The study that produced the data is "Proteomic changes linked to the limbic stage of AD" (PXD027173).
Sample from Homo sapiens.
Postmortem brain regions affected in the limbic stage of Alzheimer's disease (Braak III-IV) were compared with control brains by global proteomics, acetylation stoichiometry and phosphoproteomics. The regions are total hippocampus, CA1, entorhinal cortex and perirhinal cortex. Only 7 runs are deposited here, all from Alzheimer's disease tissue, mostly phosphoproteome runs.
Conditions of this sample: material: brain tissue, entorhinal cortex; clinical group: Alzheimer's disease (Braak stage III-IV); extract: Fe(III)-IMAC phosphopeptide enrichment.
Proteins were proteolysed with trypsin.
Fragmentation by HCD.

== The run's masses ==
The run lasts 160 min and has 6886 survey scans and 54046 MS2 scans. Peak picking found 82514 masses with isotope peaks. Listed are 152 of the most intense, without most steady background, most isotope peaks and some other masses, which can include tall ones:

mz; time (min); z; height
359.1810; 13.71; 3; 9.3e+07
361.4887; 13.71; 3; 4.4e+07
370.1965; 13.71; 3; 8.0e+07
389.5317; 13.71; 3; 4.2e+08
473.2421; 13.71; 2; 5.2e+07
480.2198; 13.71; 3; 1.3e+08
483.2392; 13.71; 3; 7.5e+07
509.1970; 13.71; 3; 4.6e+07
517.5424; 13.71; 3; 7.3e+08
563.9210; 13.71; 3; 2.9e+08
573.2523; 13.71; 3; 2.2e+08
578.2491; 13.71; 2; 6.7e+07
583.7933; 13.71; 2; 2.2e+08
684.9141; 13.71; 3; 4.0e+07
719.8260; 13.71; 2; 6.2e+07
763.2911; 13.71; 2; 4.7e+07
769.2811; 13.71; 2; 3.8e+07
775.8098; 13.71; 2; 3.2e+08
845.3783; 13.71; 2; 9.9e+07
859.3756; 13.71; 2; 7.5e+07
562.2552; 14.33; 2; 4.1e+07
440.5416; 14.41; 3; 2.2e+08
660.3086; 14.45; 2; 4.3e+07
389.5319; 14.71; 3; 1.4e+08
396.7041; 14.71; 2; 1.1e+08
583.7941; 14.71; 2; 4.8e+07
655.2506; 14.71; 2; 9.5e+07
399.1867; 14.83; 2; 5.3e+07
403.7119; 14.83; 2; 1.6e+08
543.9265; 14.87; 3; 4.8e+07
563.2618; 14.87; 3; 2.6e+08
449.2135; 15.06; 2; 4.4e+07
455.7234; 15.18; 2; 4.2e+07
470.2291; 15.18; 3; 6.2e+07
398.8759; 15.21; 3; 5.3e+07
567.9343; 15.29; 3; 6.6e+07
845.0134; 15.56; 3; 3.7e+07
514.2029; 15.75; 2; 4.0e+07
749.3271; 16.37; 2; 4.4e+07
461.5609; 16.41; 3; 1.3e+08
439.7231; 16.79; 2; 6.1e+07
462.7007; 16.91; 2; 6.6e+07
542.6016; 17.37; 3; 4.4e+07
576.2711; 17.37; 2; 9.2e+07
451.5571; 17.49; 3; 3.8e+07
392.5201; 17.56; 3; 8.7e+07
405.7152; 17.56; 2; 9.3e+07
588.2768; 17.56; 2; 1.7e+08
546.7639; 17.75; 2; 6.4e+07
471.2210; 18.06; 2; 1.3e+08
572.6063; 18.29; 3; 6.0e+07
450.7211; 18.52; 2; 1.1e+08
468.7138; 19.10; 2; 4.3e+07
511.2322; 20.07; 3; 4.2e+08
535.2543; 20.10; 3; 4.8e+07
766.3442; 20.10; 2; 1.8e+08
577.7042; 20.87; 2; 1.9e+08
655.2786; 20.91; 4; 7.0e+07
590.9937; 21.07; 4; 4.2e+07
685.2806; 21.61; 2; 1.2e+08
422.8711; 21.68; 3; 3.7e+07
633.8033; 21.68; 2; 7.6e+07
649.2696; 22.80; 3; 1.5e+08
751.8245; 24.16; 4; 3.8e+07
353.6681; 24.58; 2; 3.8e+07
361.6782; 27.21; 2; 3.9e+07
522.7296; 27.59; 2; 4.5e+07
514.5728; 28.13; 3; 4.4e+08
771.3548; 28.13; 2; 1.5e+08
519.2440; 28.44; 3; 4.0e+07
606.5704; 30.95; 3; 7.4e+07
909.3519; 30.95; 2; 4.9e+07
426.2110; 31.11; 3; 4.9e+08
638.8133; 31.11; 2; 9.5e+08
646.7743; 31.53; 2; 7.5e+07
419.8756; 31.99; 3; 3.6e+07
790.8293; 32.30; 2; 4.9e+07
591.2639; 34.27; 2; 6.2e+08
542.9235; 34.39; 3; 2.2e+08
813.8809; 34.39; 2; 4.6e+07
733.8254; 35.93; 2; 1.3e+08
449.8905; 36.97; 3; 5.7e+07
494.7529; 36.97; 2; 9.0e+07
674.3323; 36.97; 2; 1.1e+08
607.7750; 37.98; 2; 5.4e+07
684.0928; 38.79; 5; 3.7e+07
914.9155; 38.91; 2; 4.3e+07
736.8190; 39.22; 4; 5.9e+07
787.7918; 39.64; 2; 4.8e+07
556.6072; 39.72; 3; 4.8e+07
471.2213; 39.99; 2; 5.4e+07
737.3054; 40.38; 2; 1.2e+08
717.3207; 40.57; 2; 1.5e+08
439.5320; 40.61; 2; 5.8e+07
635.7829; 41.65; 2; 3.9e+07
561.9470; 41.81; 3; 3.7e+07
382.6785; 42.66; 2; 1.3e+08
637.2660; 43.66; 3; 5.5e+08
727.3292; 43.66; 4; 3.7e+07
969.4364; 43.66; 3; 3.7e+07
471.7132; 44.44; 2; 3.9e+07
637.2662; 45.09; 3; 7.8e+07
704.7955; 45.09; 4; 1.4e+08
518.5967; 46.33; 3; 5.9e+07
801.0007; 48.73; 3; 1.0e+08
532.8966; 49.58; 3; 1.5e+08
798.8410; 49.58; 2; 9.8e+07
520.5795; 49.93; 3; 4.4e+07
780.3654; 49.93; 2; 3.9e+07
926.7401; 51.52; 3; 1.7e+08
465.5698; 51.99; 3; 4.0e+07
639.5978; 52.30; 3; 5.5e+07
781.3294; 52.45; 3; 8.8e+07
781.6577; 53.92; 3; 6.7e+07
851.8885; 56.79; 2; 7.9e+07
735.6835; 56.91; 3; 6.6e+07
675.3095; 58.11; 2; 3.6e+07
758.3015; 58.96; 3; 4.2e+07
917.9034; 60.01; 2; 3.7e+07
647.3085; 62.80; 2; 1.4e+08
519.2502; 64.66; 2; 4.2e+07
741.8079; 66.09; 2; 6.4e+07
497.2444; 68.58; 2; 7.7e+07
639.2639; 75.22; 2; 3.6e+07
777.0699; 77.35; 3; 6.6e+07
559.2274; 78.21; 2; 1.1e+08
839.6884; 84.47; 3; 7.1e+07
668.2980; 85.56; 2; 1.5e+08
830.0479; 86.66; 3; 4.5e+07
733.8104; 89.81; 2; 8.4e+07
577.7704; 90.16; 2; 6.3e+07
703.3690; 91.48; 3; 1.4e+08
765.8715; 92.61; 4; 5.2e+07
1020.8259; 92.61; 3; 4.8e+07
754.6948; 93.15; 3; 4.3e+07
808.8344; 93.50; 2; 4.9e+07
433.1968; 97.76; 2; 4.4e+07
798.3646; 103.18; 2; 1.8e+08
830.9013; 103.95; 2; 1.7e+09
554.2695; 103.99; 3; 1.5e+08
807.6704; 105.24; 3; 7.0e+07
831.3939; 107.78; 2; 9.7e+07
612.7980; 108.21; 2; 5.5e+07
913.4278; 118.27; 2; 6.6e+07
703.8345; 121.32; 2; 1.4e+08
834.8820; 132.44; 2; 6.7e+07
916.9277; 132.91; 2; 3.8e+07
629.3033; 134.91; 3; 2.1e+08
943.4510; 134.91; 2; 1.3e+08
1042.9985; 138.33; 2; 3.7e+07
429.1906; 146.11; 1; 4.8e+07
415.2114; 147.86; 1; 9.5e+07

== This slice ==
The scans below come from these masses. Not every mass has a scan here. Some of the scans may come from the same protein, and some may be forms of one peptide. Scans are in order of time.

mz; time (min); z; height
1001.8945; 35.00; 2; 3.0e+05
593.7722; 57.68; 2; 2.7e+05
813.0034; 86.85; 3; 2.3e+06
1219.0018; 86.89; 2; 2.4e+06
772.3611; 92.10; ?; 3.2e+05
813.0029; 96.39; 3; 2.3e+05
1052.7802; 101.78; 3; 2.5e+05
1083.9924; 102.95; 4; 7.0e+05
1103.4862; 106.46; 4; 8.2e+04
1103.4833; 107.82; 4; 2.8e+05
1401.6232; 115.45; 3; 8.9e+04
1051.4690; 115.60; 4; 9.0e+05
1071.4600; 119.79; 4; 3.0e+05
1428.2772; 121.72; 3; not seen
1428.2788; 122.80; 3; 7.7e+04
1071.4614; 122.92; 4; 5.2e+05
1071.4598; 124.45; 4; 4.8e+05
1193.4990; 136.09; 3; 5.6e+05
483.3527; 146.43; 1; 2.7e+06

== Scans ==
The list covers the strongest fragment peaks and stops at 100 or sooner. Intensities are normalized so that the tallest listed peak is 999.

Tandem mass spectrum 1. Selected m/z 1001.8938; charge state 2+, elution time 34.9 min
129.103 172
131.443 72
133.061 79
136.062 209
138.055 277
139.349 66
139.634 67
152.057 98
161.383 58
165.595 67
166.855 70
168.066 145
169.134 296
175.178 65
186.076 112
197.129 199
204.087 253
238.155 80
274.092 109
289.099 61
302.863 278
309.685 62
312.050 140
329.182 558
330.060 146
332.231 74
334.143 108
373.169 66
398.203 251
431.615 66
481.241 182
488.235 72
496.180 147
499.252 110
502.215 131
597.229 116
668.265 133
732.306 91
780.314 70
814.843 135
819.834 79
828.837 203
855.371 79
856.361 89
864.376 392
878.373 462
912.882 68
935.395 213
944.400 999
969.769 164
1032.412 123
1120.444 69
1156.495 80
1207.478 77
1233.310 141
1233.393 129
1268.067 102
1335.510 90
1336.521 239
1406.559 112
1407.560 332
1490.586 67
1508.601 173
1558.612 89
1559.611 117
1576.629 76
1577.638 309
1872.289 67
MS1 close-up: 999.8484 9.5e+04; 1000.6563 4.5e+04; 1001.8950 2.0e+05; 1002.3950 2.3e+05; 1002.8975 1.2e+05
Plausible peptides:
- DKEETEGNESSEATS[Phospho]PVN (98%)
From: Neurofascin (NFASC, O94856)
Ions assigned:
  329.182 y3
  398.203 y4-H3PO4
  496.180 y4
  668.265 y6
  502.215 b4
  1032.412 b9
  597.229 y5
  1406.559 b13
  499.252 y5-H3PO4
  732.306 b6
  1335.510 b12
  133.061 y1
  1576.629 b15-H3PO4
  488.235 int(KEET)
  1490.586 b14-NH3
  373.169 b3

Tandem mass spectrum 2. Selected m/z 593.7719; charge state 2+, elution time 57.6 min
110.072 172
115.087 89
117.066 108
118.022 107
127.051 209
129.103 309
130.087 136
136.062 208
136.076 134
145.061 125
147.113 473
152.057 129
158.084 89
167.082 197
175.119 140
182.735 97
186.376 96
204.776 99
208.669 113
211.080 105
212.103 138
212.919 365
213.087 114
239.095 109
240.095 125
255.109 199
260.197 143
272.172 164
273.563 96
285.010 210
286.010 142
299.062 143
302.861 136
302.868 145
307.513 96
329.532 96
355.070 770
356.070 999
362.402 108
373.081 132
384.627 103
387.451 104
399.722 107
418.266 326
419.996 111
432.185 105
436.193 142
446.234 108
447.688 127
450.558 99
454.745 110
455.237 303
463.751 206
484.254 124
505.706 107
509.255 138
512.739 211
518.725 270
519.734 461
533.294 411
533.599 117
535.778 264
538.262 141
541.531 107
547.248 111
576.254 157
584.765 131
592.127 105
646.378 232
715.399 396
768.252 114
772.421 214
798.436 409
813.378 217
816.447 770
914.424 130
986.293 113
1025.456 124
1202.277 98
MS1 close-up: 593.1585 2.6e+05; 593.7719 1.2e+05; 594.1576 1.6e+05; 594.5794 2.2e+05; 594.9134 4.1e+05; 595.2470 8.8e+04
Plausible peptides:
- GSQTS[Phospho]LDGTIK (99%)
From: Neurofascin (NFASC, O94856)
Ions assigned:
  816.447 y8-H3PO4
  147.113 y1
  533.294 y5
  715.399 y7-H3PO4
  418.266 y4
  129.103 y1-H2O
  646.378 y6
  813.378 y7
  512.739 y9-H2O 2+
  127.051 b2-H2O
  255.109 b3-H2O
  260.197 y2
  130.087 y1-NH3
  584.765 prec-H2O 2+
  914.424 y8
  145.061 b2
  1025.456 y9-NH3
  117.066 a2

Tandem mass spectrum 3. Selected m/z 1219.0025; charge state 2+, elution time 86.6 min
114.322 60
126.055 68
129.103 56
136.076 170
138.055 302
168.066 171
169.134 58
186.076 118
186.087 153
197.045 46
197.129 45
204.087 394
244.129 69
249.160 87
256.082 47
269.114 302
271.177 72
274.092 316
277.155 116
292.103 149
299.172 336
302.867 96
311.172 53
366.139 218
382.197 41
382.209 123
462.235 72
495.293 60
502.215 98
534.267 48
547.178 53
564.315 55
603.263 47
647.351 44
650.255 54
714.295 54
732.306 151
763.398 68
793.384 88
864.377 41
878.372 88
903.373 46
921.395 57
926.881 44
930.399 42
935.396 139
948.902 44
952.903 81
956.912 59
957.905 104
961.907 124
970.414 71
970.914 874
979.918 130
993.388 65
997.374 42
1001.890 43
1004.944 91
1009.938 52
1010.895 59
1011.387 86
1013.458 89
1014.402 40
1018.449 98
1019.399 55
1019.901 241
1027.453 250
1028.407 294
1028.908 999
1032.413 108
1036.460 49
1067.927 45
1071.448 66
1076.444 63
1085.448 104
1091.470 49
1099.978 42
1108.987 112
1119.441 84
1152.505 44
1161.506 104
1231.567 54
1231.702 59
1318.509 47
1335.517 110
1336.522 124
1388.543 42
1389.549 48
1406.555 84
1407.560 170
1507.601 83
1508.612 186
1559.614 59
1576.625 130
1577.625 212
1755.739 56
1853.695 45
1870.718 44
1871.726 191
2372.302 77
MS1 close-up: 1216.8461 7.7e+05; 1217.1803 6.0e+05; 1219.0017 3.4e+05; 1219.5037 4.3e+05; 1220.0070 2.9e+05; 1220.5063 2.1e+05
Compared with scan 1, the neutral mass is about 434.22 Da heavier. Recurring here: scan 1's b4, b6, b9, b12 and b13. Moved by the same mass: scan 1's y3 to 763.398 (y7 here), y4 to 930.399 (y8 here).
Plausible peptides:
- DKEETEGNESSEATS[Phospho]PVNAIYS (98%)
From: Neurofascin (NFASC, O94856)
Ions assigned:
  299.172 int(NAI)
  269.114 y2
  1028.407 b19 2+
  1019.901 b19-NH3 2+
  1577.625 b15-H3PO4 isotope
  136.076 imm. Y
  732.306 b6
  1576.625 b15-H3PO4
  1336.522 b12 isotope
  382.209 int(PVNA)
  1335.517 b12
  1032.413 b9
  1085.448 y10-NH3
  502.215 b4
  1119.441 b10
  1406.555 b13
  1507.601 b14
  462.235 int(NAIY)
  244.129 b2
  763.398 y7
  1076.444 b20-NH3 2+
  495.293 int(PVNAI)
  1019.399 b19-H2O 2+
  714.295 b6-H2O
  311.172 int(PVN)
  1389.549 b13-H2O isotope
  603.263 b5
  903.373 b8
  1853.695 b17-NH3
  1870.718 b17
  930.399 y8
  1388.543 b13-H2O
  382.197 y3
  1014.402 b9-H2O

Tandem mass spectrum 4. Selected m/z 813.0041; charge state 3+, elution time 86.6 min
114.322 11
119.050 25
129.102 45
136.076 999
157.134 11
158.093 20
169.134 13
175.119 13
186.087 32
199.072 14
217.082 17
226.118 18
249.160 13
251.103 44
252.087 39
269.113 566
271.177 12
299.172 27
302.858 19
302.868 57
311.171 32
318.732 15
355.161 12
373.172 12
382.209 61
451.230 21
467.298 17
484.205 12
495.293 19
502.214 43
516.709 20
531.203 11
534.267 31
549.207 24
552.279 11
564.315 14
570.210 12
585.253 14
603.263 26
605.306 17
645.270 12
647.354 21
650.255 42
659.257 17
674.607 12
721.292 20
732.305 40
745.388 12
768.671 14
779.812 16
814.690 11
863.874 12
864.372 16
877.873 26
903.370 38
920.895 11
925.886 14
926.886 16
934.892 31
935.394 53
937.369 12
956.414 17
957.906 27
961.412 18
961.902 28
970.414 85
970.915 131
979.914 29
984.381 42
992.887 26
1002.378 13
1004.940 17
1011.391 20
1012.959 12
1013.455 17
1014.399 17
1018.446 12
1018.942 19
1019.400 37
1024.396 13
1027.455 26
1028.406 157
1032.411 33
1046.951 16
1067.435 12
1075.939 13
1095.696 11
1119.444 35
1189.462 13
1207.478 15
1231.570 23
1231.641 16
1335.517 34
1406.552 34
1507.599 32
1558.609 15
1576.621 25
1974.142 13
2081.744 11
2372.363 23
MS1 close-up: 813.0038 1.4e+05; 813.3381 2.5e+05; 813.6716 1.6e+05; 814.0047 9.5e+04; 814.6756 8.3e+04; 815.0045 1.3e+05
The same neutral mass as scan 3, at another charge and at about the same time. Shared peaks include that scan's b8, b9, b10, b12, b13, b14, b19 2+ and y2.
Plausible peptides:
- DKEETEGNESSEATS[Phospho]PVNAIYS (95%)
From: Neurofascin (NFASC, O94856)
Ions assigned:
  136.076 imm. Y
  269.113 y2
  1028.406 b19 2+
  382.209 int(PVNA)
  251.103 y2-H2O
  502.214 b4
  984.381 b18-NH3 2+
  732.305 b6
  903.370 b8
  1019.400 b19-H2O 2+
  1119.444 b10
  1335.517 b12
  1406.552 b13
  1032.411 b9
  1507.599 b14
  186.087 int(NA)
  311.171 int(PVN)
  299.172 int(NAI)
  992.887 b18 2+
  603.263 b5
  1576.621 b15-H3PO4
  516.709 b9 2+
  158.093 int(NA-CO)
  495.293 int(PVNAI)
  226.118 b2-H2O
  659.257 b12-H2O 2+
  1014.399 b9-H2O
  217.082 int(ES)
  585.253 b5-H2O
  199.072 int(ES-H2O)
  1075.939 b20-H2O 2+
  355.161 b3-H2O
  484.205 b4-H2O
  745.388 y7-H2O
  373.172 b3

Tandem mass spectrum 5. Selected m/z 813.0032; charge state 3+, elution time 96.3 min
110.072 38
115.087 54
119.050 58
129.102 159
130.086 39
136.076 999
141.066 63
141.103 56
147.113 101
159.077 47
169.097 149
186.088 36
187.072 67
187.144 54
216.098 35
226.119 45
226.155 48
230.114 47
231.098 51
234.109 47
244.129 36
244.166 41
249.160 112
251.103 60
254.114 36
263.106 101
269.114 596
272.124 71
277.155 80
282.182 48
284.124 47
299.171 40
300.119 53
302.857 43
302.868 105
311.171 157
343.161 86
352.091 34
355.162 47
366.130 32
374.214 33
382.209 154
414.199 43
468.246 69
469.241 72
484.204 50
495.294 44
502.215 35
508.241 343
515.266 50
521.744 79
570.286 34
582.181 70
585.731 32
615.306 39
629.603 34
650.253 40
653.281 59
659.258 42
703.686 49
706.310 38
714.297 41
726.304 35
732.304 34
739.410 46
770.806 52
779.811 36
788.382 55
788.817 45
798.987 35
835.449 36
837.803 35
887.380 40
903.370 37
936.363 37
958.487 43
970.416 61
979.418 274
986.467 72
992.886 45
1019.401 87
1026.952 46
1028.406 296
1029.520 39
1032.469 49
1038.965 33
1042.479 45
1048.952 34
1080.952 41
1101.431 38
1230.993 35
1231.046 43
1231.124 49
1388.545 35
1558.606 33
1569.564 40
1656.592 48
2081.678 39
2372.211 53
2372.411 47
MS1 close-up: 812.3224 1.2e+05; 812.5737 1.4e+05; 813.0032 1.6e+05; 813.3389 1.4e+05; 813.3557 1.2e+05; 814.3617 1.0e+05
Plausible peptides:
- DKEETEGNESS[Phospho]EATSPVNAIYS (50%)
- DKEETEGNES[Phospho]SEATSPVNAIYS (40%)
The doubt is over which residue is modified.
From: Neurofascin (NFASC, O94856)
Ions assigned (best match):
  136.076 imm. Y
  269.114 y2
  1028.406 b19 2+
  979.418 b19-H3PO4 2+
  311.171 int(PVN)
  382.209 int(PVNA)
  1019.401 b19-H2O 2+
  251.103 y2-H2O
  484.204 b4-H2O
  1656.592 b15-H2O
  355.162 b3-H2O
  226.119 b2-H2O
  992.886 b18 2+
  788.817 b15-H3PO4 2+
  495.294 int(PVNAI)
  659.258 b12-H3PO4 2+
  714.297 b6-H2O
  1569.564 b14-H2O
  299.171 int(NAI)
  1101.431 b10-H2O
  903.370 b8
  244.129 b2
  1388.545 b13-H3PO4
  837.803 b15 2+
  502.215 b4
  732.304 b6

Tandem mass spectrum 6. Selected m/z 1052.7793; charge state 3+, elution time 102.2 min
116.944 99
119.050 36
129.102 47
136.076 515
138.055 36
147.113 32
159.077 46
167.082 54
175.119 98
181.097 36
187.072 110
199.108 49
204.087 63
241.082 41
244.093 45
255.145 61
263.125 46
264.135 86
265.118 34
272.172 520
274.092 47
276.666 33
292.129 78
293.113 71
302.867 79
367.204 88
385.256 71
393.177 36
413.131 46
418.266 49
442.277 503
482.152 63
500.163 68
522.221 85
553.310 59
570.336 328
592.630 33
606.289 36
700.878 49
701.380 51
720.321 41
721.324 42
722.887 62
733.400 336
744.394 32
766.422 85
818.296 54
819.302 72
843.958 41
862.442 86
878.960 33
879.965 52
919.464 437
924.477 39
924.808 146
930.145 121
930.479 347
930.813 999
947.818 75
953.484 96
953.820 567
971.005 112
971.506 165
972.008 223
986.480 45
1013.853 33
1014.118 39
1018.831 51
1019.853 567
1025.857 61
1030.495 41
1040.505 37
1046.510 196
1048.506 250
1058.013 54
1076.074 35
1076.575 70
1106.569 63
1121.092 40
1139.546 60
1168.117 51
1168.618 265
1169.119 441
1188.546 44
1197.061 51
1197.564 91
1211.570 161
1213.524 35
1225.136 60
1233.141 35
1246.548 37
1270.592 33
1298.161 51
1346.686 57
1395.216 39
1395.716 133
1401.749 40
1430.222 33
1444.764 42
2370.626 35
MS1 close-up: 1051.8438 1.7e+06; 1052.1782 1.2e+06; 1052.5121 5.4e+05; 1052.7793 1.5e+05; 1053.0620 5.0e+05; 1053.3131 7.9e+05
Plausible peptides:
- EEDGSFDYS[Phospho]DEDNKPLQGSQTSLDGTIK via the M+1 peak (90%)
From: Neurofascin (NFASC, O94856)
Ions assigned:
  136.076 imm. Y
  1197.564 y22-H3PO4 2+ isotope
  500.163 b5-H2O
  1106.569 y11
  722.887 y14 2+
  1139.546 y21-H3PO4 2+
  1058.013 y20-H3PO4 2+
  1197.061 y22-H3PO4 2+
  418.266 y4
  129.102 y1-H2O
  413.131 b4-H2O
  1444.764 y14
  241.082 b2-H2O
  843.958 y16 2+
  1270.592 y23-H3PO4 2+
  147.113 y1

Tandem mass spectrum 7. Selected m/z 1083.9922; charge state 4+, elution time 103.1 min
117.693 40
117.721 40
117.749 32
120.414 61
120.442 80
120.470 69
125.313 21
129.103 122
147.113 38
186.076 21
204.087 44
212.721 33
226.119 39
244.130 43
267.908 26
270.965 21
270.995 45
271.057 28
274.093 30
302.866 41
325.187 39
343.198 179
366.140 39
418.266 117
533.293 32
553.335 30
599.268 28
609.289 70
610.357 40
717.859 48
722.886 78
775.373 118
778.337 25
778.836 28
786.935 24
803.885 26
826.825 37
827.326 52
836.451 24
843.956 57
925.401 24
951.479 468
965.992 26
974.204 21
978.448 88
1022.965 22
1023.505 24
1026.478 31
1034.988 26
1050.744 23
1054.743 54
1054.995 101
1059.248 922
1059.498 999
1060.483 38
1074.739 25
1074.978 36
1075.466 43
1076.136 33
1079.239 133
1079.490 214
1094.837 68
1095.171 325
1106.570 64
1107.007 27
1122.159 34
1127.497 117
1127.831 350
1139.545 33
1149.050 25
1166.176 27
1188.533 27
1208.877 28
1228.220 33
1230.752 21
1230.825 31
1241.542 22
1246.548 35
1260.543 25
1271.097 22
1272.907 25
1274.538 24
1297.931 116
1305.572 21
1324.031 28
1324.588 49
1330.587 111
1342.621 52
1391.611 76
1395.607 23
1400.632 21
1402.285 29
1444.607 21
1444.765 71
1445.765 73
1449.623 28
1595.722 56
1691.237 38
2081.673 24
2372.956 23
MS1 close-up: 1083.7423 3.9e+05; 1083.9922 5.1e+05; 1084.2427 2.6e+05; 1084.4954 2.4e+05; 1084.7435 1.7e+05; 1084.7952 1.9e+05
Plausible peptides:
- KDVPLGPEDPKEEDGSFDYS[Phospho]DEDNKPLQGSQTSLDGTIK via the M+2 peak (90%)
- KDVPLGPEDPKEEDGSFDY[Phospho]SDEDNKPLQGSQTSLDGTIK via the M+2 peak (5%)
The doubt is over which residue is modified.
From: Neurofascin (NFASC, O94856)
Ions assigned (best match):
  951.479 b9
  1127.831 y30 3+ isotope
  1079.490 prec-NH3 4+ isotope
  343.198 b3
  1079.239 prec-NH3 4+
  129.103 y1-H2O
  775.373 b14 2+
  1127.497 y30 3+
  418.266 y4
  978.448 b18 2+
  722.886 y14 2+
  1391.611 y25 2+
  1445.765 y14 isotope
  1444.765 y14
  609.289 int(PLGPED)
  1106.570 y11
  843.956 y16 2+
  1342.621 y25-H3PO4 2+
  717.859 b13 2+
  244.130 b2
  610.357 b6
  325.187 b3-H2O
  226.119 b2-H2O
  147.113 y1
  1139.545 y21-H3PO4 2+
  533.293 y5
  553.335 b5
  599.268 int(PKEED)
  1107.007 y20 2+
  1188.533 y21 2+
  803.885 b15 2+
  965.992 y18 2+
  836.451 b8
  786.935 y15 2+
  1023.505 y19 2+
  1395.607 b38 3+

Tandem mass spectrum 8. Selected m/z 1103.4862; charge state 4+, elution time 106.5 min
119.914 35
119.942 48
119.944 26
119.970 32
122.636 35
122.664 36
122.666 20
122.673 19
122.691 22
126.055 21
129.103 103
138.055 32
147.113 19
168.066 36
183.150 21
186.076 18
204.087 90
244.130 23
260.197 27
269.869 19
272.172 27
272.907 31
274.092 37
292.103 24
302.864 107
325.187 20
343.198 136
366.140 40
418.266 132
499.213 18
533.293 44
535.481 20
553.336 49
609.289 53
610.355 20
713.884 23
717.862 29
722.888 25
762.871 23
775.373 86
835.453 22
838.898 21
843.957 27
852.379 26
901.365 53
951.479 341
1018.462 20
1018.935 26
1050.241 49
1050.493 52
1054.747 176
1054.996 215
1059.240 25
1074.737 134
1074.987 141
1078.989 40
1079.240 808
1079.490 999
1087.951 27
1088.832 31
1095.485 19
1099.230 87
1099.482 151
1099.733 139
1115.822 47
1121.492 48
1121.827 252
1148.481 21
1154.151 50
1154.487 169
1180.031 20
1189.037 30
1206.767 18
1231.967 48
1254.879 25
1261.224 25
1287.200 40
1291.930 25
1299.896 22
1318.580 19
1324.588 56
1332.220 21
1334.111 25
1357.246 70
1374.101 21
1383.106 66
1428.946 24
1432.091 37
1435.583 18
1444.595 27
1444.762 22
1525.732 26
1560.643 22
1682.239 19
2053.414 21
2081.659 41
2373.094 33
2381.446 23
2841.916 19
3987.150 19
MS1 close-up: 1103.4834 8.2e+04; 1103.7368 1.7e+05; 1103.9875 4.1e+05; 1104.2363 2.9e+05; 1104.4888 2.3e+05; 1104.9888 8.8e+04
Plausible peptides:
- KDVPLGPEDPKEEDGS[Phospho]FDYS[Phospho]DEDNKPLQGSQTSLDGTIK (30%)
- KDVPLGPEDPKEEDGSFDY[Phospho]S[Phospho]DEDNKPLQGSQTSLDGTIK (10%)
- KDVPLGPEDPKEEDGS[Phospho]FDY[Phospho]SDEDNKPLQGSQTSLDGTIK (10%)
- KDVPLGPEDPKEEDGSFDYS[Phospho]DEDNKPLQGSQTS[Phospho]LDGTIK (5%)
The doubt is over which residue is modified.
From: Neurofascin (NFASC, O94856), if the peptide is right
Ions assigned (best match):
  951.479 b9
  1154.487 y30 3+ isotope
  1099.482 prec-NH3 4+ isotope
  1099.733 prec-NH3 4+ 2nd isotope
  343.198 b3
  418.266 y4
  129.103 y1-H2O
  1099.230 prec-NH3 4+
  775.373 b14 2+
  1154.151 y30 3+
  553.336 b5
  1231.967 b21-H2O 2+
  533.293 y5
  1078.989 prec-H3PO4 4+
  717.862 b13 2+
  843.957 y16 2+
  260.197 y2
  722.888 y14 2+
  244.130 b2
  713.884 y14-H2O 2+
  1444.762 y14
  325.187 b3-H2O
  610.355 b6
  1180.031 y21-NH3 2+
  147.113 y1

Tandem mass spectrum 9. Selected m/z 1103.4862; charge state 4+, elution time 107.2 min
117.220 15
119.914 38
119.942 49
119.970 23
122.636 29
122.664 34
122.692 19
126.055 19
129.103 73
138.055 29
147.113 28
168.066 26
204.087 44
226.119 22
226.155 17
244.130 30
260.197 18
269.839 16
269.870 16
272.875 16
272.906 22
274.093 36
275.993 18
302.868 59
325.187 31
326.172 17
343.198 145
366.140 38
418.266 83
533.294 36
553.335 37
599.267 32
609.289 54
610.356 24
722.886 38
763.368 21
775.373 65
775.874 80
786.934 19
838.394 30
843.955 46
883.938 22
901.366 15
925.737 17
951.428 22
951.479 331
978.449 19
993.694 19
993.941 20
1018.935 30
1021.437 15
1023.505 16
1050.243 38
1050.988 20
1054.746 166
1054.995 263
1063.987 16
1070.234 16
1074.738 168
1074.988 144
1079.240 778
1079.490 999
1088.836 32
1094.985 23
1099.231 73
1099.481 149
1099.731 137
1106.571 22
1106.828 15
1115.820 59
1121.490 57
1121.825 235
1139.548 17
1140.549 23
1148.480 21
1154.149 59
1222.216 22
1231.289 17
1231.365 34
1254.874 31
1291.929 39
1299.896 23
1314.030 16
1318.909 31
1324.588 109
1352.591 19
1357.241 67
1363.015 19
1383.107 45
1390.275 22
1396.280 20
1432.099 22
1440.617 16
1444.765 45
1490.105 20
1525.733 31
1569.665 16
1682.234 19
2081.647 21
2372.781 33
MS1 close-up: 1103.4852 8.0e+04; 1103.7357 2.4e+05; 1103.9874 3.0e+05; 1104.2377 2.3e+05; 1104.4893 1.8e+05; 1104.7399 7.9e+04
Compared with scan 2, the neutral mass is about 3224.39 Da heavier. Recurring here: scan 2's y1, y2, y4 and y5.
Plausible peptides:
- KDVPLGPEDPKEEDGS[Phospho]FDYS[Phospho]DEDNKPLQGSQTSLDGTIK (80%)
From: Neurofascin (NFASC, O94856), if the peptide is right
Ions assigned:
  951.479 b9
  1099.481 prec-NH3 4+ isotope
  343.198 b3
  1099.731 prec-NH3 4+ 2nd isotope
  418.266 y4
  775.874 b14 2+ isotope
  129.103 y1-H2O
  1099.231 prec-NH3 4+
  775.373 b14 2+
  1154.149 y30 3+
  609.289 int(PLGPED)
  843.955 y16 2+
  1444.765 y14
  722.886 y14 2+
  553.335 b5
  533.294 y5
  599.267 int(PKEED)
  325.187 b3-H2O
  244.130 b2
  838.394 b16-H3PO4 2+
  147.113 y1
  610.356 b6
  1106.571 y11
  226.119 b2-H2O
  1363.015 b23 2+
  786.934 y15 2+
  260.197 y2
  1139.548 y21-H3PO4 2+
  326.172 b3-NH3
  1023.505 y19 2+
  1314.030 b23-H3PO4 2+

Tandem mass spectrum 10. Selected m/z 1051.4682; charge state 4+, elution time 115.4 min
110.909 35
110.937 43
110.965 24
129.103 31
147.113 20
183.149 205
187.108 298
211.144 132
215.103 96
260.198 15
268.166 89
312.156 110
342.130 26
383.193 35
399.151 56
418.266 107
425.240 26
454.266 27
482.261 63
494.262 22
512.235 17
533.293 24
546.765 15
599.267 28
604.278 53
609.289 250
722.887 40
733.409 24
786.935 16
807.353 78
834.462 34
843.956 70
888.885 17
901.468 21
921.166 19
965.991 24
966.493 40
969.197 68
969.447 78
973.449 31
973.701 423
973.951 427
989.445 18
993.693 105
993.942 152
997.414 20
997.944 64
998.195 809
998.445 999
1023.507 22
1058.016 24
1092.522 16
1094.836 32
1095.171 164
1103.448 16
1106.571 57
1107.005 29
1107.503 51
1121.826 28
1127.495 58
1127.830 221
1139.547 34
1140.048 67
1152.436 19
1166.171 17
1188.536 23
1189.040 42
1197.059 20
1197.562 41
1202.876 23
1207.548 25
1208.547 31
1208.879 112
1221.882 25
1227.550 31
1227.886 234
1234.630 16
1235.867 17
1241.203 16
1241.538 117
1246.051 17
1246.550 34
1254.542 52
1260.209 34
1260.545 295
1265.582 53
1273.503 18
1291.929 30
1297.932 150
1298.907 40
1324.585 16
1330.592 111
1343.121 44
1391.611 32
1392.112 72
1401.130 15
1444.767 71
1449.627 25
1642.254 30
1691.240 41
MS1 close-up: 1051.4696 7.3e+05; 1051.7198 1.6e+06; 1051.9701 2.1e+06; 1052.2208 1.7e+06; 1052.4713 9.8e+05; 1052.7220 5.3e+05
Compared with scan 2, this peptide measures about 3016.31 Da heavier. The peaks in common include scan 2's y1, y2, y4 and y5.
Plausible peptides:
- DVPLGPEDPKEEDGSFDYS[Phospho]DEDNKPLQGSQTSLDGTIK (98%)
From: Neurofascin (NFASC, O94856)
Ions assigned:
  187.108 a2
  1127.830 y30 3+ isotope
  312.156 b3
  418.266 y4
  215.103 b2
  1392.112 y25 2+ isotope
  1444.767 y14
  843.956 y16 2+
  1140.048 y21-H3PO4 2+ isotope
  997.944 y36 4+
  482.261 b5
  1127.495 y30 3+
  1106.571 y11
  1107.503 y20 2+ isotope
  1189.040 y21 2+ isotope
  1197.562 y22-H3PO4 2+ isotope
  966.493 y18 2+ isotope
  722.887 y14 2+
  834.462 y8
  1260.209 y34 3+
  1246.550 y22 2+ isotope
  1139.547 y21-H3PO4 2+
  1391.611 y25 2+
  129.103 y1-H2O
  1107.005 y20 2+
  454.266 a5
  425.240 b4
  533.293 y5
  965.991 y18 2+
  1058.016 y20-H3PO4 2+
  733.409 y7
  1188.536 y21 2+
  1023.507 y19 2+
  901.468 y17 2+
  147.113 y1
  1197.059 y22-H3PO4 2+
  1246.051 y22 2+
  786.935 y15 2+
  1241.203 y33 3+
  1234.630 y12
  260.198 y2

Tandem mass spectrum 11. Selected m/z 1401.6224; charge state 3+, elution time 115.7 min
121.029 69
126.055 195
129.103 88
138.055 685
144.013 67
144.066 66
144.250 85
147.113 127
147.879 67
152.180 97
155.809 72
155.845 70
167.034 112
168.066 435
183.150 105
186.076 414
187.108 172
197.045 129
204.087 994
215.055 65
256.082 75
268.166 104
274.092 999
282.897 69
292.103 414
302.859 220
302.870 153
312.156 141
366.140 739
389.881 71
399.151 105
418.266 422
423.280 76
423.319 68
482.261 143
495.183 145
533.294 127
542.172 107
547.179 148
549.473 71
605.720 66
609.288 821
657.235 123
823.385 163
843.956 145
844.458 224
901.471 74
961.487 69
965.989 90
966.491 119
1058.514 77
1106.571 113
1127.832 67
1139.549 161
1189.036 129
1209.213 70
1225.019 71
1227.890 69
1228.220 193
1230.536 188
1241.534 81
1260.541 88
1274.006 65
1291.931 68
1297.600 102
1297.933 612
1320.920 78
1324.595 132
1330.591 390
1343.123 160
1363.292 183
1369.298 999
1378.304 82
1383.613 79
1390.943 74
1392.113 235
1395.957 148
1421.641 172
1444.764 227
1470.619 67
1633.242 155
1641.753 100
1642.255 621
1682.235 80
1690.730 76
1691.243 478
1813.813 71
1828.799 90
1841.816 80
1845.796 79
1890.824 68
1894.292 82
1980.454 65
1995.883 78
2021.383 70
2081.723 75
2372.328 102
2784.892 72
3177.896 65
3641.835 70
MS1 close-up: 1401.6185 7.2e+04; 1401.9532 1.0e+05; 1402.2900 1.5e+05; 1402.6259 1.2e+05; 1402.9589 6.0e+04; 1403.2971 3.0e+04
Same neutral mass as scan 10, at another charge and at about the same time. The peaks in common include scan 10's y1, y4, y5, y11, y14, y16 2+, y17 2+ and y18 2+.
Plausible peptides:
- DVPLGPEDPKEEDGSFDYS[Phospho]DEDNKPLQGSQTSLDGTIK (70%)
- DVPLGPEDPKEEDGSFDY[Phospho]SDEDNKPLQGSQTSLDGTIK (10%)
- DVPLGPEDPKEEDGS[Phospho]FDYSDEDNKPLQGSQTSLDGTIK (10%)
The doubt is over which residue is modified.
From: Neurofascin (NFASC, O94856)
Ions assigned (best match):
  418.266 y4
  1444.764 y14
  844.458 y16 2+ isotope
  187.108 a2
  1421.641 b13
  823.385 b8
  1139.549 y21-H3PO4 2+
  1395.957 prec-NH3 3+
  843.956 y16 2+
  482.261 b5
  312.156 b3
  147.113 y1
  533.294 y5
  966.491 y18 2+ isotope
  1106.571 y11
  1641.753 y30-H3PO4 2+
  965.989 y18 2+
  129.103 y1-H2O
  1682.235 y30-NH3 2+
  1690.730 y30 2+
  901.471 y17 2+

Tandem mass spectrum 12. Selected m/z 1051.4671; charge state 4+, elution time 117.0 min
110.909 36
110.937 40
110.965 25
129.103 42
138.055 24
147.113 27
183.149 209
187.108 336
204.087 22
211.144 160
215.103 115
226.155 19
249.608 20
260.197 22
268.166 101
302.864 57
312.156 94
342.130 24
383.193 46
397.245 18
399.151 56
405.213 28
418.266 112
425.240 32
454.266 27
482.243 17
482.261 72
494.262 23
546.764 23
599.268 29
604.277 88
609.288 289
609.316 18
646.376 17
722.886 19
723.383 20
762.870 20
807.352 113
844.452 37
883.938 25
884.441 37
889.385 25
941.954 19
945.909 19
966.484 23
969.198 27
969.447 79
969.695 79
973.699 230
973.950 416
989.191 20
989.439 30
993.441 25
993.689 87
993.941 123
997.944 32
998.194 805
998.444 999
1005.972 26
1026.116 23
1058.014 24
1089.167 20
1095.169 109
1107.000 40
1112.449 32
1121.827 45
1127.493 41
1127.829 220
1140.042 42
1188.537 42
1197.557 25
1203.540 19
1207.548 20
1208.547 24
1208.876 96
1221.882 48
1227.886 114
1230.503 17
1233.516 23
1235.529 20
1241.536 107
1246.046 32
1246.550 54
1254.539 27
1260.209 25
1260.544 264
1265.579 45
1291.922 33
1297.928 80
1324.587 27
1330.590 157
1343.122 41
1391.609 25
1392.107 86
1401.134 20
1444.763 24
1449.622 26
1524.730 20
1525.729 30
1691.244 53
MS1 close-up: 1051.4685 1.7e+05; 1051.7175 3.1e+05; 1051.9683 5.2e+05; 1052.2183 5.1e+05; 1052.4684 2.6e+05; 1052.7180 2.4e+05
Plausible peptides:
- DVPLGPEDPKEEDGSFDYSDEDNKPLQGSQTS[Phospho]LDGTIK (40%)
- DVPLGPEDPKEEDGSFDYSDEDNKPLQGS[Phospho]QTSLDGTIK (25%)
- DVPLGPEDPKEEDGSFDYSDEDNKPLQGSQT[Phospho]SLDGTIK (20%)
The doubt is over which residue is modified.
From: Neurofascin (NFASC, O94856)
Ions assigned (best match):
  187.108 a2
  215.103 b2
  418.266 y4
  312.156 b3
  482.261 b5
  1246.550 y22 2+ isotope
  129.103 y1-H2O
  1188.537 y21 2+
  1127.493 y30 3+
  1107.000 y20 2+
  884.441 y16 2+ isotope
  1246.046 y22 2+
  425.240 b4
  997.944 y36 4+
  1525.729 y14 isotope
  454.266 a5
  147.113 y1
  1005.972 y18 2+
  1391.609 y25 2+
  883.938 y16 2+
  1260.209 y34 3+
  1058.014 y20-H3PO4 2+
  260.197 y2
  1524.730 y14
  762.870 y14 2+
  397.245 a4
  646.376 y6

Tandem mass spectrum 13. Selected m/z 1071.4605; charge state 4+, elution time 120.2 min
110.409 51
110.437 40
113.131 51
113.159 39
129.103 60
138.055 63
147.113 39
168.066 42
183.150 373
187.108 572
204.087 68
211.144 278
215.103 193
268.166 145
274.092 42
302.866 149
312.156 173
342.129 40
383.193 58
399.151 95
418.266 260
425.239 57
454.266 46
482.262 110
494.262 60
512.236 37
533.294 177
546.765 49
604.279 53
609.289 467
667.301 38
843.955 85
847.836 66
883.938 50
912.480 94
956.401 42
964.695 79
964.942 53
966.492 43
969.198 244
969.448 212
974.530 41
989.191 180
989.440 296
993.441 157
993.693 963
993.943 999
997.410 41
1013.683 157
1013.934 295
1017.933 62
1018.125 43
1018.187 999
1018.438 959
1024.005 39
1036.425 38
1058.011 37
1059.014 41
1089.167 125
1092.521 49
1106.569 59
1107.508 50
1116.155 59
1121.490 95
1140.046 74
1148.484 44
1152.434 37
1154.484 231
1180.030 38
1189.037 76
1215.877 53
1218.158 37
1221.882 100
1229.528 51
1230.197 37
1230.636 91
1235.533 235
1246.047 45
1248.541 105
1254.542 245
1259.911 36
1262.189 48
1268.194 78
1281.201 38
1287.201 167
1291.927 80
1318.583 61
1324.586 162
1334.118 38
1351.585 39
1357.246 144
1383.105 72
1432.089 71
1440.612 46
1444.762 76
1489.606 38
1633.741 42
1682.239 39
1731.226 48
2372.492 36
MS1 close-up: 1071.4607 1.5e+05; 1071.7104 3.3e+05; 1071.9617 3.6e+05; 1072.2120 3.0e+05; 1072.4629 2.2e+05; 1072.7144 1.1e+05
Against scan 10, the neutral mass is about 79.97 Da heavier. Shared peaks include that scan's b5, y1, y4, y5, y11, y14, y16 2+ and y22 2+. Shifted by that mass, divided by the ion's charge: scan 10's y36 4+ to 1017.933.
Plausible peptides:
- DVPLGPEDPKEEDGS[Phospho]FDYS[Phospho]DEDNKPLQGSQTSLDGTIK (70%)
- DVPLGPEDPKEEDGS[Phospho]FDY[Phospho]SDEDNKPLQGSQTSLDGTIK (5%)
The doubt is over which residue is modified.
From: Neurofascin (NFASC, O94856), if the peptide is right
Ions assigned (best match):
  187.108 a2
  418.266 y4
  215.103 b2
  533.294 y5
  312.156 b3
  482.262 b5
  843.955 y16 2+
  1444.762 y14
  1017.933 y36 4+
  129.103 y1-H2O
  1106.569 y11
  425.239 b4
  454.266 a5
  1246.047 y22 2+
  147.113 y1
  1180.030 y21-NH3 2+
  1058.011 y20-H3PO4 2+

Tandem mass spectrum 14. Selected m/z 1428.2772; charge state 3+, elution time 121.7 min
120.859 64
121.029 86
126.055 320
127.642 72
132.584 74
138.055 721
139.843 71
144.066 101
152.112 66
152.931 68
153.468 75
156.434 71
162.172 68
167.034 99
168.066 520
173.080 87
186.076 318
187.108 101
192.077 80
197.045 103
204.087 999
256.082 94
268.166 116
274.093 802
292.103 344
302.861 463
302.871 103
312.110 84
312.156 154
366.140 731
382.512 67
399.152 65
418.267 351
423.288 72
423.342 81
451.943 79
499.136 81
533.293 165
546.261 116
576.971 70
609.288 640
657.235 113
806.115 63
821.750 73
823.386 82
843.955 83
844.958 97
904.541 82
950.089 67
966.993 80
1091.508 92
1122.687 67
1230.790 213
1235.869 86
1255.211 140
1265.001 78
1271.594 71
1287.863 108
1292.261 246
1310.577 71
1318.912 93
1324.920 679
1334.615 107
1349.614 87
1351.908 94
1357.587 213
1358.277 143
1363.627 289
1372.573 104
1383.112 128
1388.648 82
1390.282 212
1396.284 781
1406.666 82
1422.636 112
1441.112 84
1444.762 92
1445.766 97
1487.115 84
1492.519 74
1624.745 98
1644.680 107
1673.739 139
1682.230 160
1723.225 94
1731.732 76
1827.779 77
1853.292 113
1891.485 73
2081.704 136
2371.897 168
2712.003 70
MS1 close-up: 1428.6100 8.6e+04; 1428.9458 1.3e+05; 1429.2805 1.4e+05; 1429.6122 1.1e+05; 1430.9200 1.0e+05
Plausible peptides:
- DVPLGPEDPKEEDGSFDYSDEDNKPLQGS[Phospho]QTS[Phospho]LDGTIK (15%)
- DVPLGPEDPKEEDGSFDY[Phospho]S[Phospho]DEDNKPLQGSQTSLDGTIK (15%)
- DVPLGPEDPKEEDGSFDYSDEDNKPLQGSQT[Phospho]S[Phospho]LDGTIK (10%)
- DVPLGPEDPKEEDGSFDYSDEDNKPLQGS[Phospho]QT[Phospho]SLDGTIK (5%)
The doubt is over which residue is modified.
From: Neurofascin (NFASC, O94856), if the peptide is right
Ions assigned (best match):
  418.267 y4
  533.293 y5
  312.156 b3
  187.108 a2
  823.386 b8
  1827.779 b17
  1310.577 y23-H3PO4 2+

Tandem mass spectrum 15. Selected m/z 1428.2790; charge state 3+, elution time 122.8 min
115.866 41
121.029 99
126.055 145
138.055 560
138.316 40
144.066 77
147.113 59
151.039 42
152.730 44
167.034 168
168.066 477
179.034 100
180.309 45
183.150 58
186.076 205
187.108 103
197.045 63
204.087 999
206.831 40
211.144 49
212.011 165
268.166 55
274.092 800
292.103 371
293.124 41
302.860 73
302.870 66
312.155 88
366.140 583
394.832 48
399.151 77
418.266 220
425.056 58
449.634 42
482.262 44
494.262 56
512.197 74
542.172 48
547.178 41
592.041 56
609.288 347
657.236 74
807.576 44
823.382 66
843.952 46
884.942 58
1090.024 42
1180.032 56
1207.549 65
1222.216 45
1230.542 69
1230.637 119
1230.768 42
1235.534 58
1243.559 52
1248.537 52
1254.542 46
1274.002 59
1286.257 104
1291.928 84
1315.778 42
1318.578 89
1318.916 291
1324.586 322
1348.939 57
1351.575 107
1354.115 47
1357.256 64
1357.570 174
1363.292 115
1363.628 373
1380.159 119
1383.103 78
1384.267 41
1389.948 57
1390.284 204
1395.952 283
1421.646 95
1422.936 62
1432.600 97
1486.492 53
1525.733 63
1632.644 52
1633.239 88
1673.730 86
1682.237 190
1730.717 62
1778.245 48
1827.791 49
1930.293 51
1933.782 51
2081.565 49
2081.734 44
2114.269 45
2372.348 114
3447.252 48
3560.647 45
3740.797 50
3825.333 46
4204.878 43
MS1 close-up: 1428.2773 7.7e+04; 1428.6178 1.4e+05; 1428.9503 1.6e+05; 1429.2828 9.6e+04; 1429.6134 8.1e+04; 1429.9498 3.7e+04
Plausible peptides:
- DVPLGPEDPKEEDGSFDYSDEDNKPLQGS[Phospho]QTS[Phospho]LDGTIK (25%)
- DVPLGPEDPKEEDGSFDYSDEDNKPLQGSQT[Phospho]S[Phospho]LDGTIK (15%)
- DVPLGPEDPKEEDGSFDYSDEDNKPLQGS[Phospho]QT[Phospho]SLDGTIK (10%)
The doubt is over which residue is modified.
From: Neurofascin (NFASC, O94856), if the peptide is right
Ions assigned (best match):
  418.266 y4
  187.108 a2
  1421.646 b13
  312.155 b3
  823.382 b8
  1730.717 y30 2+
  147.113 y1
  1827.791 b17
  482.262 b5

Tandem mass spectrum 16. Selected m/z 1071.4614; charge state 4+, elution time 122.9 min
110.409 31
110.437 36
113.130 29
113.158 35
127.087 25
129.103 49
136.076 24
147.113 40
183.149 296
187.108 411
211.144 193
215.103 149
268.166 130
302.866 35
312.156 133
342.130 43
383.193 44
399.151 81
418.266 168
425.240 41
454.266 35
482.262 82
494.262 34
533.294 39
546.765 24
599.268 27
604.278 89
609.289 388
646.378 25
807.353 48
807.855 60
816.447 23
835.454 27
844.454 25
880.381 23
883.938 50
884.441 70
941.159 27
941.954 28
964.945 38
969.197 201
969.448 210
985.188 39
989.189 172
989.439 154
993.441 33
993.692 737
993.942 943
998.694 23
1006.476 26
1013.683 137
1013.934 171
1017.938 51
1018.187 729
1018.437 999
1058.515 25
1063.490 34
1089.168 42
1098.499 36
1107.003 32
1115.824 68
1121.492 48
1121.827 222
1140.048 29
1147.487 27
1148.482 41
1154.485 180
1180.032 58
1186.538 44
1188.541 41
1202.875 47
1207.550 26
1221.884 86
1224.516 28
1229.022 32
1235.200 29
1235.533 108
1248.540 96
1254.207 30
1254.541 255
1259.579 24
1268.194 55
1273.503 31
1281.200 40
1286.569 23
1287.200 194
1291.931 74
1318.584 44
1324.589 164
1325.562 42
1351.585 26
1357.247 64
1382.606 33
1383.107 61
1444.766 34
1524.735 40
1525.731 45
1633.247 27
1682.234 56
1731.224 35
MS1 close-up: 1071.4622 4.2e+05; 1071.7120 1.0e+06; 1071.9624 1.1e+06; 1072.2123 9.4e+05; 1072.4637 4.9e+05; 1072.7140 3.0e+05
Plausible peptides:
- DVPLGPEDPKEEDGS[Phospho]FDYSDEDNKPLQGSQTS[Phospho]LDGTIK (45%)
- DVPLGPEDPKEEDGS[Phospho]FDYSDEDNKPLQGSQT[Phospho]SLDGTIK (25%)
- DVPLGPEDPKEEDGS[Phospho]FDYSDEDNKPLQGS[Phospho]QTSLDGTIK (10%)
The doubt is over which residue is modified.
From: Neurofascin (NFASC, O94856), if the peptide is right
Ions assigned (best match):
  187.108 a2
  418.266 y4
  215.103 b2
  312.156 b3
  482.262 b5
  884.441 y16 2+ isotope
  1383.107 y25-H3PO4 2+ isotope
  1180.032 y21-NH3 2+
  1017.938 y36 4+
  883.938 y16 2+
  129.103 y1-H2O
  1525.731 y14 isotope
  1186.538 y11
  425.240 b4
  1188.541 y21 2+
  147.113 y1
  1524.735 y14
  533.294 y5
  1098.499 y20-NH3 2+
  454.266 a5
  1063.490 y19 2+
  1382.606 y25-H3PO4 2+
  1107.003 y20 2+
  646.378 y6
  136.076 imm. Y
  816.447 y8-H3PO4

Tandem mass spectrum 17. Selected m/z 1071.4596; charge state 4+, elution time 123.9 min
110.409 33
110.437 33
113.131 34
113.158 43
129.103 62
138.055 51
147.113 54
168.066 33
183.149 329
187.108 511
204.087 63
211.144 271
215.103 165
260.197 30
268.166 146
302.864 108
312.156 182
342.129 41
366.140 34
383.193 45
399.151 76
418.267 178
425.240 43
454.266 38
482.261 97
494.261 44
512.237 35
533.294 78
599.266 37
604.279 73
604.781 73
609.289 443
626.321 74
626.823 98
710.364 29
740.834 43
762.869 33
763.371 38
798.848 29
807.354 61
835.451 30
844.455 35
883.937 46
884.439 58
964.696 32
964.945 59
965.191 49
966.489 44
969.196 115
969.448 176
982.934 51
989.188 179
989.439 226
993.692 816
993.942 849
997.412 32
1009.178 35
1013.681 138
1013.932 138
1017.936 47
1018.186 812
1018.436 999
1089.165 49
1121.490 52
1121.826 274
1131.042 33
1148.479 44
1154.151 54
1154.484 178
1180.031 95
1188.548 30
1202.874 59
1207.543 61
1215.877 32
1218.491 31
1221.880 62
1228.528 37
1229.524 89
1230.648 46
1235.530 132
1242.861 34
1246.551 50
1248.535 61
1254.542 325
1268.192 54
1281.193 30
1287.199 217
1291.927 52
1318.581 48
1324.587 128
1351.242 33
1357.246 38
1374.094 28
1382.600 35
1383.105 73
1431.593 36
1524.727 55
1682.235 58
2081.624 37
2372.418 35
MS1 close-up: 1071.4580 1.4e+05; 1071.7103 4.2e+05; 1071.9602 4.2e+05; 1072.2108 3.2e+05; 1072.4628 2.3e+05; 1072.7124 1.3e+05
Plausible peptides:
- DVPLGPEDPKEEDGSFDYS[Phospho]DEDNKPLQGSQTS[Phospho]LDGTIK (25%)
- DVPLGPEDPKEEDGS[Phospho]FDYSDEDNKPLQGSQTS[Phospho]LDGTIK (20%)
- DVPLGPEDPKEEDGSFDYS[Phospho]DEDNKPLQGSQT[Phospho]SLDGTIK (10%)
- DVPLGPEDPKEEDGS[Phospho]FDYSDEDNKPLQGSQT[Phospho]SLDGTIK (10%)
The doubt is over which residue is modified.
From: Neurofascin (NFASC, O94856), if the peptide is right
Ions assigned (best match):
  187.108 a2
  312.156 b3
  418.267 y4
  1154.484 y30 3+ isotope
  215.103 b2
  482.261 b5
  533.294 y5
  1383.105 y25-H3PO4 2+ isotope
  129.103 y1-H2O
  884.439 y16 2+ isotope
  1524.727 y14
  1154.151 y30 3+
  147.113 y1
  1017.936 y36 4+
  883.937 y16 2+
  425.240 b4
  763.371 y14 2+ isotope
  454.266 a5
  1228.528 y21 2+
  1431.593 y25 2+
  1382.600 y25-H3PO4 2+
  762.869 y14 2+
  260.197 y2

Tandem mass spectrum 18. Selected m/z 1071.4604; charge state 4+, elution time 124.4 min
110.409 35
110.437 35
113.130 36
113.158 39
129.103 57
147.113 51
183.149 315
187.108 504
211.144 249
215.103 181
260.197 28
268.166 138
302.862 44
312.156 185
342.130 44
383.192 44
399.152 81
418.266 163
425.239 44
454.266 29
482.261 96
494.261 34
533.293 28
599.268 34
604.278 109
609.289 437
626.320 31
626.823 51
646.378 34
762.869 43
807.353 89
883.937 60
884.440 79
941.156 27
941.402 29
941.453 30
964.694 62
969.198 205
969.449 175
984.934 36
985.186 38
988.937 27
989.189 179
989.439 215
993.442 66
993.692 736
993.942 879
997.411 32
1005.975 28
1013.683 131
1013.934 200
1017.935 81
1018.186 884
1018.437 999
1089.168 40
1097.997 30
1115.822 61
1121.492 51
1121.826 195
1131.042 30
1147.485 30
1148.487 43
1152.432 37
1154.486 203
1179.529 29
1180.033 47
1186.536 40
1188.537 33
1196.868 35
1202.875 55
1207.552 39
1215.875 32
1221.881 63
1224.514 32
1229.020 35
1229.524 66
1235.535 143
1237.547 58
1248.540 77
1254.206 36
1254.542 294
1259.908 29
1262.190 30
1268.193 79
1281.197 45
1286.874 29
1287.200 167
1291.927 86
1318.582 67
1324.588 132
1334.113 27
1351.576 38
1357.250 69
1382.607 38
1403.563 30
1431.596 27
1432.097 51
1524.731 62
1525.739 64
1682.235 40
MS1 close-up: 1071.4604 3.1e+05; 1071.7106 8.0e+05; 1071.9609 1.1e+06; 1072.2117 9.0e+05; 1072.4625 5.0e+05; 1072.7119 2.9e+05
Plausible peptides:
- DVPLGPEDPKEEDGSFDYS[Phospho]DEDNKPLQGSQTS[Phospho]LDGTIK (40%)
- DVPLGPEDPKEEDGSFDYS[Phospho]DEDNKPLQGSQT[Phospho]SLDGTIK (20%)
- DVPLGPEDPKEEDGSFDYS[Phospho]DEDNKPLQGS[Phospho]QTSLDGTIK (15%)
- DVPLGPEDPKEEDGS[Phospho]FDYSDEDNKPLQGSQTS[Phospho]LDGTIK (5%)
The doubt is over which residue is modified.
From: Neurofascin (NFASC, O94856), if the peptide is right
Ions assigned (best match):
  187.108 a2
  312.156 b3
  215.103 b2
  418.266 y4
  482.261 b5
  1017.935 y36 4+
  884.440 y16 2+ isotope
  1525.739 y14 isotope
  1524.731 y14
  883.937 y16 2+
  129.103 y1-H2O
  1432.097 y25 2+ isotope
  147.113 y1
  1180.033 y21-H3PO4 2+ isotope
  425.239 b4
  762.869 y14 2+
  1186.536 y11
  1382.607 y25-H3PO4 2+
  646.378 y6
  1097.997 y20-H3PO4 2+
  941.453 y17 2+
  1179.529 y21-H3PO4 2+
  454.266 a5
  1286.874 y34 3+
  533.293 y5
  1005.975 y18 2+
  260.197 y2
  1431.596 y25 2+

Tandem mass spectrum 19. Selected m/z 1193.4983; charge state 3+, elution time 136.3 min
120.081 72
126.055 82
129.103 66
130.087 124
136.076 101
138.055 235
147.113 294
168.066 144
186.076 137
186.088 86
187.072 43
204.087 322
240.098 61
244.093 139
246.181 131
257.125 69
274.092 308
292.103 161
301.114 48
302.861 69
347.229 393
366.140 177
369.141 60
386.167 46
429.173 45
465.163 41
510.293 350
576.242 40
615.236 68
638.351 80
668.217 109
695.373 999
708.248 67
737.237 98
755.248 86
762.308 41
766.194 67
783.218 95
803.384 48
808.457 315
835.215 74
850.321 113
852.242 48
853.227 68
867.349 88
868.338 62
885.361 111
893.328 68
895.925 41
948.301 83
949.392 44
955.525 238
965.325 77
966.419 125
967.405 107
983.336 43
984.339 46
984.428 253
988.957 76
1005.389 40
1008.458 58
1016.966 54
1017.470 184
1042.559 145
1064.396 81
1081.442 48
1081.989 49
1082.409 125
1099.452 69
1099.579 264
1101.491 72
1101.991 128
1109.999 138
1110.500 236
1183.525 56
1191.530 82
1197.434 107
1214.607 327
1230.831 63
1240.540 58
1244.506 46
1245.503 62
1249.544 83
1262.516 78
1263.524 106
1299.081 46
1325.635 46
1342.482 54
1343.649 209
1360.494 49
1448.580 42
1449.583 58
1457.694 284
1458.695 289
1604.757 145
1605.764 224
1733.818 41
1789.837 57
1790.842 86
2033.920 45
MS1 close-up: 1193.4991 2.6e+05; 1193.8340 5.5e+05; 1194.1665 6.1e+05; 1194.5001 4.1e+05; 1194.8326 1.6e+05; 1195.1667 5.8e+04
Plausible peptides:
- QQES[Phospho]DDSLVDYGEGGEGQFNEDGSFIGQYTVK (98%)
From: Neurofascin (NFASC, O94856)
Ions assigned:
  695.373 y6
  347.229 y3
  510.293 y4
  1214.607 y11
  808.457 y7
  147.113 y1
  1458.695 y13 isotope
  1457.694 y13
  1099.579 y10
  984.428 b9-H3PO4
  955.525 y8
  1110.500 y21 2+ isotope
  1605.764 y14 isotope
  1343.649 y12
  1042.559 y9
  1604.757 y14
  244.093 int(NE)
  1109.999 y21 2+
  246.181 y2
  1101.991 y21-NH3 2+ isotope
  1082.409 b9
  130.087 y1-NH3
  885.361 b8-H3PO4
  1197.434 b10
  1263.524 b11-H3PO4 isotope
  136.076 imm. Y
  783.218 b6
  186.088 int(GQ)
  1790.842 y16 isotope
  1191.530 y22 2+
  1064.396 b9-H2O
  638.351 y5
  1262.516 b11-H3PO4
  965.325 b8-H2O
  120.081 imm. F
  1101.491 y21-NH3 2+
  257.125 b2
  1099.452 b10-H3PO4
  853.227 b7-NH3
  766.194 b6-NH3
  129.103 y1-H2O
  240.098 b2-NH3
  369.141 b3-NH3
  1240.540 y23-NH3 2+
  1008.458 y19-NH3 2+
  1449.583 b13-H3PO4 isotope
  1789.837 y16
  1342.482 b11-H2O
  1016.966 y19 2+
  1360.494 b11
  301.114 int(GEGG)
  852.242 b7-H2O
  1325.635 y12-H2O
  386.167 b3
  984.339 b8 isotope
  983.336 b8
  187.072 int(GE)
  1448.580 b13-H3PO4
  465.163 int(DYGE)

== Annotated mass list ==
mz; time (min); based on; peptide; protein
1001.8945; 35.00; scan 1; DKEETEGNESSEATS[Phospho]PVN; NFASC
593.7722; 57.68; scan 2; GSQTS[Phospho]LDGTIK; NFASC
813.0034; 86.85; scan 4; DKEETEGNESSEATS[Phospho]PVNAIYS; NFASC
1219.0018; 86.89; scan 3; DKEETEGNESSEATS[Phospho]PVNAIYS; NFASC
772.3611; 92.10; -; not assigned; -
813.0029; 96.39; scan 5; DKEETEGNESS[Phospho]EATSPVNAIYS (site uncertain); NFASC
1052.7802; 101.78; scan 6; EEDGSFDYS[Phospho]DEDNKPLQGSQTSLDGTIK via the M+1 peak; NFASC
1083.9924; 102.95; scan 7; KDVPLGPEDPKEEDGSFDYS[Phospho]DEDNKPLQGSQTSLDGTIK via the M+2 peak (site uncertain); NFASC
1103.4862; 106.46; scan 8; KDVPLGPEDPKEEDGS[Phospho]FDYS[Phospho]DEDNKPLQGSQTSLDGTIK (only a guess); NFASC, if the peptide is right
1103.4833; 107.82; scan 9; KDVPLGPEDPKEEDGS[Phospho]FDYS[Phospho]DEDNKPLQGSQTSLDGTIK (uncertain); NFASC, if the peptide is right
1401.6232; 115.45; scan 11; DVPLGPEDPKEEDGSFDYS[Phospho]DEDNKPLQGSQTSLDGTIK (site uncertain); NFASC
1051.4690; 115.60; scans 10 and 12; DVPLGPEDPKEEDGSFDYS[Phospho]DEDNKPLQGSQTSLDGTIK; NFASC
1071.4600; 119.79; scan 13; DVPLGPEDPKEEDGS[Phospho]FDYS[Phospho]DEDNKPLQGSQTSLDGTIK (uncertain); NFASC, if the peptide is right
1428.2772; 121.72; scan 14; DVPLGPEDPKEEDGSFDYSDEDNKPLQGS[Phospho]QTS[Phospho]LDGTIK (only a guess); NFASC, if the peptide is right
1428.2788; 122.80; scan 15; DVPLGPEDPKEEDGSFDYSDEDNKPLQGS[Phospho]QTS[Phospho]LDGTIK (only a guess); NFASC, if the peptide is right
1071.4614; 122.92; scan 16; DVPLGPEDPKEEDGS[Phospho]FDYSDEDNKPLQGSQTS[Phospho]LDGTIK (only a guess); NFASC, if the peptide is right
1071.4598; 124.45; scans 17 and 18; DVPLGPEDPKEEDGSFDYS[Phospho]DEDNKPLQGSQTS[Phospho]LDGTIK (only a guess); NFASC, if the peptide is right
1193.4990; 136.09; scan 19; QQES[Phospho]DDSLVDYGEGGEGQFNEDGSFIGQYTVK; NFASC
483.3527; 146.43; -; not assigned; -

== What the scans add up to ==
- Scans 1, 2, 3, 4, 5, 6, 7, 10, 11, 12 and 19: 7 peptides of Neurofascin (NFASC, O94856). These scans cover residues 1252-1322 and 1324-1345 of its 1347 residues. Scans 8, 9, 13, 14, 15, 16, 17 and 18 may belong here too.